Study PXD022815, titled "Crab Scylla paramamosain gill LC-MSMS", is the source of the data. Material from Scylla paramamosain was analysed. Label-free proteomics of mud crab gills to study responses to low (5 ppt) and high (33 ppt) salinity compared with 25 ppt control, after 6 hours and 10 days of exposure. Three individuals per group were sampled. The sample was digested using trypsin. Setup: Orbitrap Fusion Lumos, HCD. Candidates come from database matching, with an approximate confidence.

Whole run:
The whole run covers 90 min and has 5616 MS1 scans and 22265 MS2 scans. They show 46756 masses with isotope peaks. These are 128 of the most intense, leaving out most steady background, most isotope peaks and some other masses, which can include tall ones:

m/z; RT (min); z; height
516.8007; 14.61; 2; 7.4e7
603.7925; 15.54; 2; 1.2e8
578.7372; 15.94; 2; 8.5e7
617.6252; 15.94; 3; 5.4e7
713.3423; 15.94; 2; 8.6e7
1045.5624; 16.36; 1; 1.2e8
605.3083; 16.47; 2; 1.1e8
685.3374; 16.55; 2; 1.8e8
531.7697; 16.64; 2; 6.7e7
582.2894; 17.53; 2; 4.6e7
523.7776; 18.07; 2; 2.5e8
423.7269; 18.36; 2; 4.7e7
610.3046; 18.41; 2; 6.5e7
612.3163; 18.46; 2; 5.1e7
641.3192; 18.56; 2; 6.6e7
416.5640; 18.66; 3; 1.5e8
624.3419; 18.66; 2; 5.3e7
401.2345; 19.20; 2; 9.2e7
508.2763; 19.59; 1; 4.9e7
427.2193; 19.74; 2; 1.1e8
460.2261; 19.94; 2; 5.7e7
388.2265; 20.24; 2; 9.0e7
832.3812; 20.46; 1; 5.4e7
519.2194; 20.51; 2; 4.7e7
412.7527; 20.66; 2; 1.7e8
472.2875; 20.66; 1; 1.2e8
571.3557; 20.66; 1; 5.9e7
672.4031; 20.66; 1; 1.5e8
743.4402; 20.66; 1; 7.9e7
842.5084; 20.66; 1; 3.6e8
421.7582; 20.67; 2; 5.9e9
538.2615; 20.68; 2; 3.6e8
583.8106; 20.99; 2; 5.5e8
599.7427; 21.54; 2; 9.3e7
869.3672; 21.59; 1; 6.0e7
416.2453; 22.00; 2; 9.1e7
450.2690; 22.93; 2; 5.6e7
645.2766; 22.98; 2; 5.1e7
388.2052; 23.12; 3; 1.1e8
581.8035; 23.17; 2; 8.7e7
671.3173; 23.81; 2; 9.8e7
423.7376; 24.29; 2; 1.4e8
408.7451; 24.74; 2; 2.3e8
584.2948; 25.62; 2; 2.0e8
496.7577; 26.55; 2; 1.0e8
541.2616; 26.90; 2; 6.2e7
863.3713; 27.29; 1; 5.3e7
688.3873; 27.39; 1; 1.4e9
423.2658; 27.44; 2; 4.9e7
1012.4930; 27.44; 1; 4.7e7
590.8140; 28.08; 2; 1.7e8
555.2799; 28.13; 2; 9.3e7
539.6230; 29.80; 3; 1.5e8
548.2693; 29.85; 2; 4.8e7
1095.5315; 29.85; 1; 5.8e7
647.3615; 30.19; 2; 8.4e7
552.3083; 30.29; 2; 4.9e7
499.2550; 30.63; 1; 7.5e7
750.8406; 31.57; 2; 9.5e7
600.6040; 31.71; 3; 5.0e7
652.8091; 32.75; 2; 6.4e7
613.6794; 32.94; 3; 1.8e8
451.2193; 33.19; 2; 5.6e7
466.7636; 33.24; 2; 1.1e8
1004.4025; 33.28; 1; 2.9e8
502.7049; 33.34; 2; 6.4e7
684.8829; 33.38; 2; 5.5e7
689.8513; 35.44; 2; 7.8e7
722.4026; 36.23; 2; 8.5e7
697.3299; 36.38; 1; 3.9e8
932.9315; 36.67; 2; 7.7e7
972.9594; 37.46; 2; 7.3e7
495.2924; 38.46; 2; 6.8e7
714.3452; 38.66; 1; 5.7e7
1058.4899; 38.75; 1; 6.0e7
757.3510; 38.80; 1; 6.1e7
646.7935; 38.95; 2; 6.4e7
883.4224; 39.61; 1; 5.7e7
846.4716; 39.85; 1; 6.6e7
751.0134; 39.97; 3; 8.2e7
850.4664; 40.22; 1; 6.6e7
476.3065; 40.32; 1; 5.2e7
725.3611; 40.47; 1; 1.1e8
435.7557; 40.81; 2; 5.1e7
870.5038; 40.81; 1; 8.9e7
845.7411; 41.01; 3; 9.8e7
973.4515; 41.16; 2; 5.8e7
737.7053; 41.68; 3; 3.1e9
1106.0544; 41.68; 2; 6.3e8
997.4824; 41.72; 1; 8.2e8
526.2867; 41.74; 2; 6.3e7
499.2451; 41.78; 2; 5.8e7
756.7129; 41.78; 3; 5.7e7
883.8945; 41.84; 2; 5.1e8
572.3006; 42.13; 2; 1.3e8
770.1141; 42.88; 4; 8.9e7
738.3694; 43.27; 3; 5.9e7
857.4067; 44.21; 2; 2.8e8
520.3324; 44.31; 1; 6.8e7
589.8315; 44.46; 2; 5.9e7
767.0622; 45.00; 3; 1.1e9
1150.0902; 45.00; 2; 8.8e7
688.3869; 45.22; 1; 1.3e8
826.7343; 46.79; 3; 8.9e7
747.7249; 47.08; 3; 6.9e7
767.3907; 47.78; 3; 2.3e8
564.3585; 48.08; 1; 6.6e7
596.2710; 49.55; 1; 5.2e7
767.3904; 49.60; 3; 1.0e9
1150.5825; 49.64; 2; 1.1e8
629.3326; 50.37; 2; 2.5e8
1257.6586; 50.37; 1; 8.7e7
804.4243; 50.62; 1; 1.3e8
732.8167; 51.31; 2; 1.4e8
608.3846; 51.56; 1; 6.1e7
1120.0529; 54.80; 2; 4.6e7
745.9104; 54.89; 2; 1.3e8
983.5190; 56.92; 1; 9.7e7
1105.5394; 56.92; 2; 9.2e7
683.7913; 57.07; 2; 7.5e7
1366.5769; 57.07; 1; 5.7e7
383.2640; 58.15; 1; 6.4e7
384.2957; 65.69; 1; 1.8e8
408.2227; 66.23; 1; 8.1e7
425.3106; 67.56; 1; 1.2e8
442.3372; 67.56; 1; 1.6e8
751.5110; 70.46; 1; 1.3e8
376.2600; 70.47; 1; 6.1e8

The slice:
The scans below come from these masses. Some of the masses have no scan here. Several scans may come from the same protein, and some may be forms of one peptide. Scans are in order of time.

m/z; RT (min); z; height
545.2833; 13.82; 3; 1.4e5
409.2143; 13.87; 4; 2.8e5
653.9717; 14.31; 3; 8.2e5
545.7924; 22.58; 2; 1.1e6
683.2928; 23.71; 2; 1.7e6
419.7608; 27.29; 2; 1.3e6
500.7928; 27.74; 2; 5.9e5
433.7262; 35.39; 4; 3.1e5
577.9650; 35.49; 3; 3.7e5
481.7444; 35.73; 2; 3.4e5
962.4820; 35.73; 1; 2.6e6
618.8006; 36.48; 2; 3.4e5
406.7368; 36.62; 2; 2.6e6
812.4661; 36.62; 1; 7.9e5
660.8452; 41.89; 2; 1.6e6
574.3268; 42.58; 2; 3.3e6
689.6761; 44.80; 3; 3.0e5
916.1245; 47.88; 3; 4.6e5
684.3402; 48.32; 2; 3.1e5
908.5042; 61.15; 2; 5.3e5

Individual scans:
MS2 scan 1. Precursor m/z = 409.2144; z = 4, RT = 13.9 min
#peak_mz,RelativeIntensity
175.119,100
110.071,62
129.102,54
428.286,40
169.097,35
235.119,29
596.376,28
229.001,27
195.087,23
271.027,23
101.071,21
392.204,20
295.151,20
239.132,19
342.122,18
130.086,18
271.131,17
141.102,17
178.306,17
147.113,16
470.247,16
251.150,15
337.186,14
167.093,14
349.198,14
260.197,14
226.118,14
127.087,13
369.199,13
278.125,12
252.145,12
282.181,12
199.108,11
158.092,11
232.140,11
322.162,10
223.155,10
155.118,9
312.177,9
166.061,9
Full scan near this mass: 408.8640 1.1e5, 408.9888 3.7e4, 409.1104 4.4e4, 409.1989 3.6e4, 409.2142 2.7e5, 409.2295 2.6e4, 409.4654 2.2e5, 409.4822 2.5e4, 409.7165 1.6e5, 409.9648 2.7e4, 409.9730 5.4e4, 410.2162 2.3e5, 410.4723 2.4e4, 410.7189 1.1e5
Leading candidate: GAGHM[Oxidation]VPEDKPAPALK
Confidence: 90%
Peak identities:
- a2, 101.071
- immonium H, 110.071
- y1-H2O, 129.102
- y1-NH3, 130.086
- y1, 147.113
- a3, 158.092
- y2, 260.197
- internal PAL, 282.181
- internal PAPA, 337.186
- internal GHM[Oxidation], 342.122
- y4, 428.286
- y6, 596.376

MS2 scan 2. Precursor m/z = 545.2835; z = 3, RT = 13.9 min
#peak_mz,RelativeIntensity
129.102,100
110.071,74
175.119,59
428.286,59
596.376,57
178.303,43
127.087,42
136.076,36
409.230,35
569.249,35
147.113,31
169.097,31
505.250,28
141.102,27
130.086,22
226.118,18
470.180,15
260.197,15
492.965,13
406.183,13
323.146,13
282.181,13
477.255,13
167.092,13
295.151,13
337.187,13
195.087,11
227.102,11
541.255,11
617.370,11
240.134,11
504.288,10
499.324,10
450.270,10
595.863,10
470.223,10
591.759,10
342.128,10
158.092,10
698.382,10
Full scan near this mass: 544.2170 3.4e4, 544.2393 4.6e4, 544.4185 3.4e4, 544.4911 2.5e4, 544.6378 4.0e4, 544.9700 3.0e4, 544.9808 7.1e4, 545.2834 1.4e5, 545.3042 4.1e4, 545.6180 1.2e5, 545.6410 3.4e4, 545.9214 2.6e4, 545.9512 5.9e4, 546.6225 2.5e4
The same neutral mass as scan 1, at another charge and at about the same time. Shared peaks include that scan's y1, y2, y4 and y6.
Leading candidate: GAGHM[Oxidation]VPEDKPAPALK
Confidence: 99%
Peak identities:
- immonium H, 110.071
- y1-H2O, 129.102
- y1-NH3, 130.086
- y1, 147.113
- a3, 158.092
- internal APA, 240.134
- y2, 260.197
- internal PAL, 282.181
- a4, 295.151
- b4, 323.146
- internal PAPA, 337.187
- internal PED, 342.128
- b5-CH4SO, 406.183
- y4, 428.286
- internal PAPAL, 450.270
- b5, 470.180
- internal PEDK, 470.223
- y5, 499.324
- b6-CH4SO, 505.250
- a6, 541.255
- b6, 569.249
- y6, 596.376

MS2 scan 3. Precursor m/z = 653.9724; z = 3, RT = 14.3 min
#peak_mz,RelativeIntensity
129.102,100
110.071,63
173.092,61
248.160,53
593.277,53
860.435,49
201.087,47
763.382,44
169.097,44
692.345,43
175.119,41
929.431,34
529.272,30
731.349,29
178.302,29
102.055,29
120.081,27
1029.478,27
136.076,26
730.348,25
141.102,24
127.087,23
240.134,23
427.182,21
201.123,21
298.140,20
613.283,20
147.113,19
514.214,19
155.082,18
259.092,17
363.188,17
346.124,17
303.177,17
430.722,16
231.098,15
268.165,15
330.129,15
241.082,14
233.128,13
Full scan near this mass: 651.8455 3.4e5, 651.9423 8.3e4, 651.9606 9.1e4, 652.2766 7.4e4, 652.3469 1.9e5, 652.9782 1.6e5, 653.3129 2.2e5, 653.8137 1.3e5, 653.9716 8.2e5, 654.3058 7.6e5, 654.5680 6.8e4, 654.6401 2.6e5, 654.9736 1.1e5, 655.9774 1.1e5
Leading candidate: AEEEKPAEESPAVTEDTK
Confidence: 99%
Peak identities:
- immonium E, 102.055
- y1-H2O, 129.102
- y1, 147.113
- a2, 173.092
- b2, 201.087
- y2, 248.160
- internal PAV, 268.165
- internal PAE, 298.140
- b3, 330.129
- internal EES, 346.124
- y3, 363.188
- internal PAEE, 427.182
- y8++, 430.722
- internal PAEES, 514.214
- y5, 593.277
- internal PAVTED, 613.283
- y6, 692.345
- y7, 763.382
- y8, 860.435

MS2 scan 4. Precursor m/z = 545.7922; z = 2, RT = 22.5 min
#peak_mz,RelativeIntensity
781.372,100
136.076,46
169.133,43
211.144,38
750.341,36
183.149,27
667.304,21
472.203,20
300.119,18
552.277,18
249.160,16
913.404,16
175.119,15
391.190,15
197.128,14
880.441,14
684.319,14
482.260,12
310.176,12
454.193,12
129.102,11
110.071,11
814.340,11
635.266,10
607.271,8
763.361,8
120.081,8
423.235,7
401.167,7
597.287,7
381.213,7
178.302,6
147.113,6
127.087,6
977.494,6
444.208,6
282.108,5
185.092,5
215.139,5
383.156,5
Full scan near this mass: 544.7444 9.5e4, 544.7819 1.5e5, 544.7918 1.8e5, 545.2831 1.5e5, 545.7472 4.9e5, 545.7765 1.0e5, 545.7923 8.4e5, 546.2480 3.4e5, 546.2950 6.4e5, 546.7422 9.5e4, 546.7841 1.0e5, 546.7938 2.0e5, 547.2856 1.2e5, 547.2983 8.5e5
Leading candidate: LPVPSDTAYK
Confidence: 99%
Peak identities:
- y1-H2O, 129.102
- immonium Y, 136.076
- y1, 147.113
- internal PV-CO, 169.133
- a2, 183.149
- internal PS, 185.092
- internal PV, 197.128
- b2, 211.144
- internal PSD-H2O, 282.108
- internal PSD, 300.119
- y2, 310.176
- y3, 381.213
- y7++, 391.190
- internal PSDT, 401.167
- internal PSDTA, 472.203
- y4, 482.260
- y5, 597.287
- internal PSDTAY, 635.266
- y6, 684.319
- y7-H2O, 763.361
- y7, 781.372
- y8, 880.441
- y9, 977.494

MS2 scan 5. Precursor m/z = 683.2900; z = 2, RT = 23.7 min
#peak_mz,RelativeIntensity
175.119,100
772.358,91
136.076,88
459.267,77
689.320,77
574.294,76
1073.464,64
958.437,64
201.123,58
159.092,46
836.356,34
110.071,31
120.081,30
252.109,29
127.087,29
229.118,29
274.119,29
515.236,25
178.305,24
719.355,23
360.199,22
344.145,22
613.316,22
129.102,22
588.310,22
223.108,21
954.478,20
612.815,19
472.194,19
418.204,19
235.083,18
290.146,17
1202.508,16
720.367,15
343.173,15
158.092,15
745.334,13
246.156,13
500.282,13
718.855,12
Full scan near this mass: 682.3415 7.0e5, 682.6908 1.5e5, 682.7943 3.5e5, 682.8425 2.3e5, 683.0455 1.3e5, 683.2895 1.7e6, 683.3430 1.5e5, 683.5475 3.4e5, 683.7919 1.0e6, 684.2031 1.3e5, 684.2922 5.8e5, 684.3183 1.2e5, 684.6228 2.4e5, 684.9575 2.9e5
Leading candidate: VEDWM[Oxidation]DDVNAR
Confidence: 99%
Peak identities:
- y1-NH3, 158.092
- immonium W, 159.092
- y1, 175.119
- a2, 201.123
- b2, 229.118
- y2, 246.156
- y3-NH3, 343.173
- b3, 344.145
- y3, 360.199
- y4, 459.267
- y5, 574.294
- y6, 689.320
- y7-CH4SO, 772.358
- y7, 836.356
- y8-CH4SO, 958.437
- y9-CH4SO, 1073.464
- y10-CH4SO, 1202.508

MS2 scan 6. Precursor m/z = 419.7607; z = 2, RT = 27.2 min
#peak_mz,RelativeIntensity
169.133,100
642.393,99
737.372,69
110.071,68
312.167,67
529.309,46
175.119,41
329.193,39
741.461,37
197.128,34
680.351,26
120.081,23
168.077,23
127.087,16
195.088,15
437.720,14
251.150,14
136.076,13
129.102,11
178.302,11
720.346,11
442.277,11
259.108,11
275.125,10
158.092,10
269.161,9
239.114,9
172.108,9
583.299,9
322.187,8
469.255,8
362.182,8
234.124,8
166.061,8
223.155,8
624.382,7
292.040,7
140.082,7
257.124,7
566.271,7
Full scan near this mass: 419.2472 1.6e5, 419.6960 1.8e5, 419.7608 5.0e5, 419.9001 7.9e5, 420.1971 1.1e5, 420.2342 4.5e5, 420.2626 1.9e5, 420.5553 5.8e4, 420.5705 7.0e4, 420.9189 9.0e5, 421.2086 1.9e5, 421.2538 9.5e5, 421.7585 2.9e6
Leading candidate: PVLSIPGR
Confidence: 99%
Peak identities:
- y1-NH3, 158.092
- a2, 169.133
- y1, 175.119
- b2, 197.128
- y3-NH3, 312.167
- y3, 329.193
- y4, 442.277
- y5, 529.309
- y6-H2O, 624.382
- y6, 642.393
- y7, 741.461

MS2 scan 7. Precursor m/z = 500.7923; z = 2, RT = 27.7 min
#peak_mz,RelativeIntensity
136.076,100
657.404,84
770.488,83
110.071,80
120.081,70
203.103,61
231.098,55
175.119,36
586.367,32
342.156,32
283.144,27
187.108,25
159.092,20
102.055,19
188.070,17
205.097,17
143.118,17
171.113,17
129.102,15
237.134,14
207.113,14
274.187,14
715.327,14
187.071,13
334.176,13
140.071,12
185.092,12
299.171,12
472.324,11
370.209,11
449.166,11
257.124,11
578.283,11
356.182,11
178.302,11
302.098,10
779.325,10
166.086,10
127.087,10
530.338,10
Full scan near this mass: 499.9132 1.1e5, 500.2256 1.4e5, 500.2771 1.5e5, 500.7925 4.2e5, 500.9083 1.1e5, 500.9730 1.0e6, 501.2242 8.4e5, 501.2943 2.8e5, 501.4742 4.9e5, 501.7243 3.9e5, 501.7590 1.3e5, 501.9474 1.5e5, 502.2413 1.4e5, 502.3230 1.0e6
Leading candidate: TEIANALIR
Confidence: 99%
Peak identities:
- immonium E, 102.055
- y1, 175.119
- a2, 203.103
- b2, 231.098
- internal ANA, 257.124
- internal IAN, 299.171
- internal IANA, 370.209
- y4, 472.324
- y5, 586.367
- y6, 657.404
- y7, 770.488

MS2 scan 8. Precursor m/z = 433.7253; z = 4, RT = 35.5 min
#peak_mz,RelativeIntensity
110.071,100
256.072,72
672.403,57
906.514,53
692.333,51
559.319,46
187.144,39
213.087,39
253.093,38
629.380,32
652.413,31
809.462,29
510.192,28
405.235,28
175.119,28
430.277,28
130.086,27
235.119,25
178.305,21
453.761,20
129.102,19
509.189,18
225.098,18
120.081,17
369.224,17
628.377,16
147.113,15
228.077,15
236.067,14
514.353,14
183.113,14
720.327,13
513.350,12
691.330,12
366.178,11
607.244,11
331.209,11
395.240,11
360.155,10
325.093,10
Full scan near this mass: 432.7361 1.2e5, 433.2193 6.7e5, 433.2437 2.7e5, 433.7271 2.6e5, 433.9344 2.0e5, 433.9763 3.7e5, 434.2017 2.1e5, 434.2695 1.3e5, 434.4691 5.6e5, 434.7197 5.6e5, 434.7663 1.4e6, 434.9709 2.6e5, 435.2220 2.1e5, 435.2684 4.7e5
Leading candidate: TLDHPDFPHLEVGVR
Confidence: 99%
Peak identities:
- immonium H, 110.071
- immonium F, 120.081
- y1, 175.119
- a2, 187.144
- internal PD, 213.087
- internal DH-CO, 225.098
- internal HP, 235.119
- internal DH, 253.093
- y3, 331.209
- internal PDF, 360.155
- internal LDH, 366.178
- y7++, 405.235
- y4, 430.277
- y8++, 453.761
- y5, 559.319
- y6, 672.403
- b12-H2O++, 692.333
- y7, 809.462
- y8, 906.514

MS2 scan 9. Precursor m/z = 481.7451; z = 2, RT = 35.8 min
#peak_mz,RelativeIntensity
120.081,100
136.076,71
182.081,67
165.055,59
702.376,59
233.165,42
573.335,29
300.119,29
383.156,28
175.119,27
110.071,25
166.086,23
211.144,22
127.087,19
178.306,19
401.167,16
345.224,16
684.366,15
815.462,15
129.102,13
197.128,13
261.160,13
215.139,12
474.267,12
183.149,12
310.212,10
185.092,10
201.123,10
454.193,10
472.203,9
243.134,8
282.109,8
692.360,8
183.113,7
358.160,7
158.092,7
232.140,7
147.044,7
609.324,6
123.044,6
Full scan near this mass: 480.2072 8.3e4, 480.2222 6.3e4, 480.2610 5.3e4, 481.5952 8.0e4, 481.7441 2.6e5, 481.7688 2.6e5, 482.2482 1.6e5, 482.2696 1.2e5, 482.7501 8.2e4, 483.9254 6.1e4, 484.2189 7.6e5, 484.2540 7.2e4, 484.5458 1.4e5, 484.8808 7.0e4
Leading candidate: LPVPSDTAY
Confidence: 98%
Peak identities:
- immonium Y, 136.076
- y1, 182.081
- a2, 183.149
- b2, 211.144
- internal PSD-H2O, 282.109
- internal PSD, 300.119
- b3, 310.212
- internal PSDT, 401.167
- internal PSDTA, 472.203
- b6, 609.324
- b7-H2O, 692.360

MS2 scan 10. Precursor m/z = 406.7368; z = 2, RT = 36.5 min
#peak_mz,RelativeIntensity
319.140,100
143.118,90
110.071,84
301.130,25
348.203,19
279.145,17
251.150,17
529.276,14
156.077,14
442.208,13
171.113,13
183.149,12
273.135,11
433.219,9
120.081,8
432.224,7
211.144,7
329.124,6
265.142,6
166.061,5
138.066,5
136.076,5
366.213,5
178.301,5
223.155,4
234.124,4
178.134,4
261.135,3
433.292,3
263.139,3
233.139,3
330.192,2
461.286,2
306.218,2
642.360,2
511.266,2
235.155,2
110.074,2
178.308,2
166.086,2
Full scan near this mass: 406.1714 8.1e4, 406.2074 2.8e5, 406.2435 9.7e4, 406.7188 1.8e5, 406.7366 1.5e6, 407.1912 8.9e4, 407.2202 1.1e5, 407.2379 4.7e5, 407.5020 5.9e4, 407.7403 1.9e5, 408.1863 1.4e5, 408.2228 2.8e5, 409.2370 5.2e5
Leading candidate: GIIPIHY
Confidence: 95%
Peak identities:
- immonium H, 110.071
- immonium Y, 136.076
- a2, 143.118
- b2, 171.113
- internal IP-CO, 183.149
- internal IP, 211.144
- internal IH-CO, 223.155
- internal IH, 251.150
- y4++, 265.142
- y2-H2O, 301.130
- y2, 319.140
- internal PIH, 348.203
- y3, 432.224
- internal IPIH, 461.286
- y4-H2O, 511.266
- y4, 529.276
- y5, 642.360

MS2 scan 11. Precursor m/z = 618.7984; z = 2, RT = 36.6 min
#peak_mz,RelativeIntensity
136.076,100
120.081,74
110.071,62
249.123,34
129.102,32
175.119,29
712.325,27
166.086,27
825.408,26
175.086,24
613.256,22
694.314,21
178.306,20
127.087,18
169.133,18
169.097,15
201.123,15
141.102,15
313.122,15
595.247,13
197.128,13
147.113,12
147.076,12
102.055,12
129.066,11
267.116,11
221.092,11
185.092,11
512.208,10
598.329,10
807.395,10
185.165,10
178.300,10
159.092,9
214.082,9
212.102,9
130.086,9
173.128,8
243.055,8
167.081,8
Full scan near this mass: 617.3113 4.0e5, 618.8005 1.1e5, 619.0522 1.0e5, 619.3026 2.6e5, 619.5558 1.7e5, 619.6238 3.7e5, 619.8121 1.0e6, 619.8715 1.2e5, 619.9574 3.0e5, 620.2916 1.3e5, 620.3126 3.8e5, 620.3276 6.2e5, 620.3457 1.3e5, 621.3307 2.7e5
Leading candidate: TASHDTVLVM[Oxidation]F
Confidence: 99%
Peak identities:
- immonium H, 110.071
- immonium F, 120.081
- y1, 166.086
- y2-CH4SO, 249.123
- y2, 313.122
- b5, 512.208
- b6-H2O, 595.247
- b6, 613.256
- b7-H2O, 694.314
- b7, 712.325
- b8-H2O, 807.395
- b8, 825.408

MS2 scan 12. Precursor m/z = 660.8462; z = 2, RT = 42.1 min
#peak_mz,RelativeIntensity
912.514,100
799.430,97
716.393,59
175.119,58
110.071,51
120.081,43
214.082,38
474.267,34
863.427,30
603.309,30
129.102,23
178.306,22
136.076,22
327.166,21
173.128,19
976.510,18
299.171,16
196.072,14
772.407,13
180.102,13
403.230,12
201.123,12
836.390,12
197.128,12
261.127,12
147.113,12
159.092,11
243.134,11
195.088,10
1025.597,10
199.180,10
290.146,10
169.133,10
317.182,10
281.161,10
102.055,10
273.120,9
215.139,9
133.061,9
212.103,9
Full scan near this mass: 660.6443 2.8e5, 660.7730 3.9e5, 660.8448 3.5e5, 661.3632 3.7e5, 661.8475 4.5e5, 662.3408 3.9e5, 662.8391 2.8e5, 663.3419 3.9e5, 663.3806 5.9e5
Leading candidate: GSSIIM[Oxidation]LEALDR
Confidence: 99%
Peak identities:
- immonium E, 102.055
- y1, 175.119
- b3-H2O, 214.082
- y2-NH3, 273.120
- y2, 290.146
- b4-H2O, 327.166
- y3, 403.230
- y4, 474.267
- y5, 603.309
- y6, 716.393
- y7-CH4SO, 799.430
- y7, 863.427
- y8-CH4SO, 912.514
- y8, 976.510
- y9-CH4SO, 1025.597

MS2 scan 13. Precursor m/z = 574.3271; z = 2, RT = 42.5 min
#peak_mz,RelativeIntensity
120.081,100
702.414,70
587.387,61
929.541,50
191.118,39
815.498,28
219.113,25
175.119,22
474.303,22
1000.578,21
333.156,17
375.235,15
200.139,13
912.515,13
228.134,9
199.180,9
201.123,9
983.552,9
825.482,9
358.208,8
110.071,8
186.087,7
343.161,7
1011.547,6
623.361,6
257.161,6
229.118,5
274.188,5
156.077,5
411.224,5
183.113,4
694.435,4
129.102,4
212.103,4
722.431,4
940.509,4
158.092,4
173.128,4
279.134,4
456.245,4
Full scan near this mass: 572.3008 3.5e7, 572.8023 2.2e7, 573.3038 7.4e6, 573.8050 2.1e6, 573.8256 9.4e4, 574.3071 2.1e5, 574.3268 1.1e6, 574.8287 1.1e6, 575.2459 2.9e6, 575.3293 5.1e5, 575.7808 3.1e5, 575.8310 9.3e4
Leading candidate: FANLDLVTVR
Confidence: 99%
Peak identities:
- immonium F, 120.081
- y1-NH3, 158.092
- internal VT-CO, 173.128
- y1, 175.119
- internal VT-H2O, 183.113
- internal AN, 186.087
- a2, 191.118
- internal NL-CO, 200.139
- internal VT, 201.123
- b2, 219.113
- internal NL, 228.134
- internal LD, 229.118
- y2-NH3, 257.161
- y2, 274.188
- b3, 333.156
- internal NLD, 343.161
- y3-NH3, 358.208
- y3, 375.235
- internal NLDL, 456.245
- y4, 474.303
- y5, 587.387
- y6, 702.414
- y7, 815.498
- y8-NH3, 912.515
- y8, 929.541
- y9-NH3, 983.552
- y9, 1000.578

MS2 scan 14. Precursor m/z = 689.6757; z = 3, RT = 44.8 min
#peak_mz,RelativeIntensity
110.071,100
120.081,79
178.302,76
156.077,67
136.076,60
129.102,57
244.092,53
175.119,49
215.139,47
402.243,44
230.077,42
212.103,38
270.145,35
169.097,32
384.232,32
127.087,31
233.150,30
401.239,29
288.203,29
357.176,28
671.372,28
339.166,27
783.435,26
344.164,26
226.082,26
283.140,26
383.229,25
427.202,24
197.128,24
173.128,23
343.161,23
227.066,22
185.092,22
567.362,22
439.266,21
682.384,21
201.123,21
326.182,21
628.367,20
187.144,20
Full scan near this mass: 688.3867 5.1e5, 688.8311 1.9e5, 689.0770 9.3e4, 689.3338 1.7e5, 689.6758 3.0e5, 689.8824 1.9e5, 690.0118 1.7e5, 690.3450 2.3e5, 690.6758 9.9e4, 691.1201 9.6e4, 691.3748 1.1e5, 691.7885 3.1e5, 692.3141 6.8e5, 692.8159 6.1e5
Leading candidate: QDLPNAM[Oxidation]NAAEITDKLGLH
Confidence: 90%
Peak identities:
- immonium H, 110.071
- y1, 156.077
- b2-H2O, 226.082
- b2-NH3, 227.066
- b2, 244.092
- internal PNA, 283.140
- y3, 326.182
- b3-H2O, 339.166
- b3, 357.176
- y4, 439.266
- y5, 567.362
- y6, 682.384
- y7, 783.435

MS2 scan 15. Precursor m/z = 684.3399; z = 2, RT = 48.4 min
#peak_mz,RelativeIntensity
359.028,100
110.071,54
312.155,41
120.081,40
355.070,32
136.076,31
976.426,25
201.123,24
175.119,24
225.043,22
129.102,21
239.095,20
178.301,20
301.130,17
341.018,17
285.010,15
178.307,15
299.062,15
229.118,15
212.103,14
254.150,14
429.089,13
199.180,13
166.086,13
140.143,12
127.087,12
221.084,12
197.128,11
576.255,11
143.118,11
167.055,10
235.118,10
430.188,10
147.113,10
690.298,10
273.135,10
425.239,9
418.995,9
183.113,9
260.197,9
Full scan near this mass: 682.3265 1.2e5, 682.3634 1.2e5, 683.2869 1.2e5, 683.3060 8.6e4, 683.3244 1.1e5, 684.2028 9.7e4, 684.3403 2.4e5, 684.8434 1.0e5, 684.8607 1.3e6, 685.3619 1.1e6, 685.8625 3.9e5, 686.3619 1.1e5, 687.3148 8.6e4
Leading candidate: HYFQNTQGLIF
Confidence: 80%
Peak identities:
- immonium H, 110.071
- immonium F, 120.081
- immonium Y, 136.076
- y1, 166.086
- a2, 273.135
- b2, 301.130
- b3-H2O, 430.188
- b4, 576.255
- b5, 690.298
- b8, 976.426

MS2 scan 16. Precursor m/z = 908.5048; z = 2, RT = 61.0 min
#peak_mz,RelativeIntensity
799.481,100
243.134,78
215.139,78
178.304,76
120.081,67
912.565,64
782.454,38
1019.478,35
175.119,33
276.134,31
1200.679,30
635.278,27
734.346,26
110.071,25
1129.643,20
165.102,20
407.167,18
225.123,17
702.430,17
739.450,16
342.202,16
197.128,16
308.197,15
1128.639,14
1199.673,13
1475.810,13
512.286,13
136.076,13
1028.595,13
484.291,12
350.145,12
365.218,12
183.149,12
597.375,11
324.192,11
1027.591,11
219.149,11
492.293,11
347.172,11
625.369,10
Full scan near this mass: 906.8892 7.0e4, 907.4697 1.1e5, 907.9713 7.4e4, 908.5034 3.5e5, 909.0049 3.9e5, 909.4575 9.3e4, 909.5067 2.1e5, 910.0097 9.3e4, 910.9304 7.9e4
Leading candidate: ELVFQATDIPPLGFLR
Confidence: 99%
Peak identities:
- immonium F, 120.081
- y1, 175.119
- a2, 215.139
- b2-H2O, 225.123
- b2, 243.134
- internal FQ, 276.134
- internal IPP, 308.197
- b3-H2O, 324.192
- b3, 342.202
- internal FQA, 347.172
- internal PPLG, 365.218
- y4, 492.293
- internal PPLGF, 512.286
- internal PPLGFL, 625.369
- y6, 702.430
- y7-NH3, 782.454
- y7, 799.481
- y8, 912.565
- y9, 1027.591
- y9 M+1, 1028.595
- y10, 1128.639
- y11, 1199.673

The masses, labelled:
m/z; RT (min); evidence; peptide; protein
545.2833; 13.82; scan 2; GAGHM[Oxidation]VPEDKPAPALK; Carboxypeptidase (A0AAW0T013)
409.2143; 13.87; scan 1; GAGHM[Oxidation]VPEDKPAPALK; Carboxypeptidase (A0AAW0T013)
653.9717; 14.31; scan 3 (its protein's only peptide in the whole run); AEEEKPAEESPAVTEDTK; Uncharacterized protein (A0AAW0UPN8) (rests on one peptide)
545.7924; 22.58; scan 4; LPVPSDTAYK; Alpha-mannosidase (A0AAW0TCB6)
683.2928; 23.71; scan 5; VEDWM[Oxidation]DDVNAR; Pyruvate kinase (A0AAW0SXD5)
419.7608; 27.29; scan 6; PVLSIPGR; Alpha-mannosidase (A0AAW0TCB6)
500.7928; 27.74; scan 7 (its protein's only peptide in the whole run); TEIANALIR; F-actin-capping protein subunit beta (A0AAW0THQ6) (rests on one peptide)
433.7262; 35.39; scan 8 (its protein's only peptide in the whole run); TLDHPDFPHLEVGVR; Peptidase S1 domain-containing protein (A0AAW0UPB3) (rests on one peptide)
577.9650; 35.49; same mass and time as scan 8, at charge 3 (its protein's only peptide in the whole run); TLDHPDFPHLEVGVR; Peptidase S1 domain-containing protein (A0AAW0UPB3) (rests on one peptide)
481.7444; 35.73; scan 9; LPVPSDTAY; Alpha-mannosidase (A0AAW0TCB6)
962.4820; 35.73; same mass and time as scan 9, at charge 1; LPVPSDTAY; Alpha-mannosidase (A0AAW0TCB6)
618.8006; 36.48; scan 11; TASHDTVLVM[Oxidation]F; Protein disulfide-isomerase (A0AAW0V432)
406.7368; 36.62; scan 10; GIIPIHY; Pyruvate kinase (A0AAW0SXD5)
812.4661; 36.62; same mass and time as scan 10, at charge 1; GIIPIHY; Pyruvate kinase (A0AAW0SXD5)
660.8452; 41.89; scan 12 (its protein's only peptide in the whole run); GSSIIM[Oxidation]LEALDR; Small nuclear ribonucleoprotein G (A0AAW0TEL3) (rests on one peptide)
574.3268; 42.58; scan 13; FANLDLVTVR; Carboxypeptidase (A0AAW0T013)
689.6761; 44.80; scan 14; QDLPNAM[Oxidation]NAAEITDKLGLH; ADP-ribosylation factor (A0AAW0SHI3)
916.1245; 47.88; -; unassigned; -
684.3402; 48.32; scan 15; HYFQNTQGLIF (uncertain); ADP-ribosylation factor (A0AAW0SHI3), if the peptide is right
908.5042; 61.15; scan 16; ELVFQATDIPPLGFLR; Alpha-mannosidase (A0AAW0TCB6)

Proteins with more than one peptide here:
- Scans 1, 2 and 13: 2 peptides of Carboxypeptidase (O3P69_016887, A0AAW0T013). These scans cover residues 420-445 of its 456 residues.
- Scans 4, 6, 9 and 16: 4 peptides of Alpha-mannosidase (O3P69_014505, A0AAW0TCB6). These scans cover residues 503-512, 531-538 and 545-560 of its 1018 residues.
- Scans 5 and 10: 2 peptides of Pyruvate kinase (O3P69_019659, A0AAW0SXD5). These scans cover residues 452-458 and 463-473 of its 515 residues.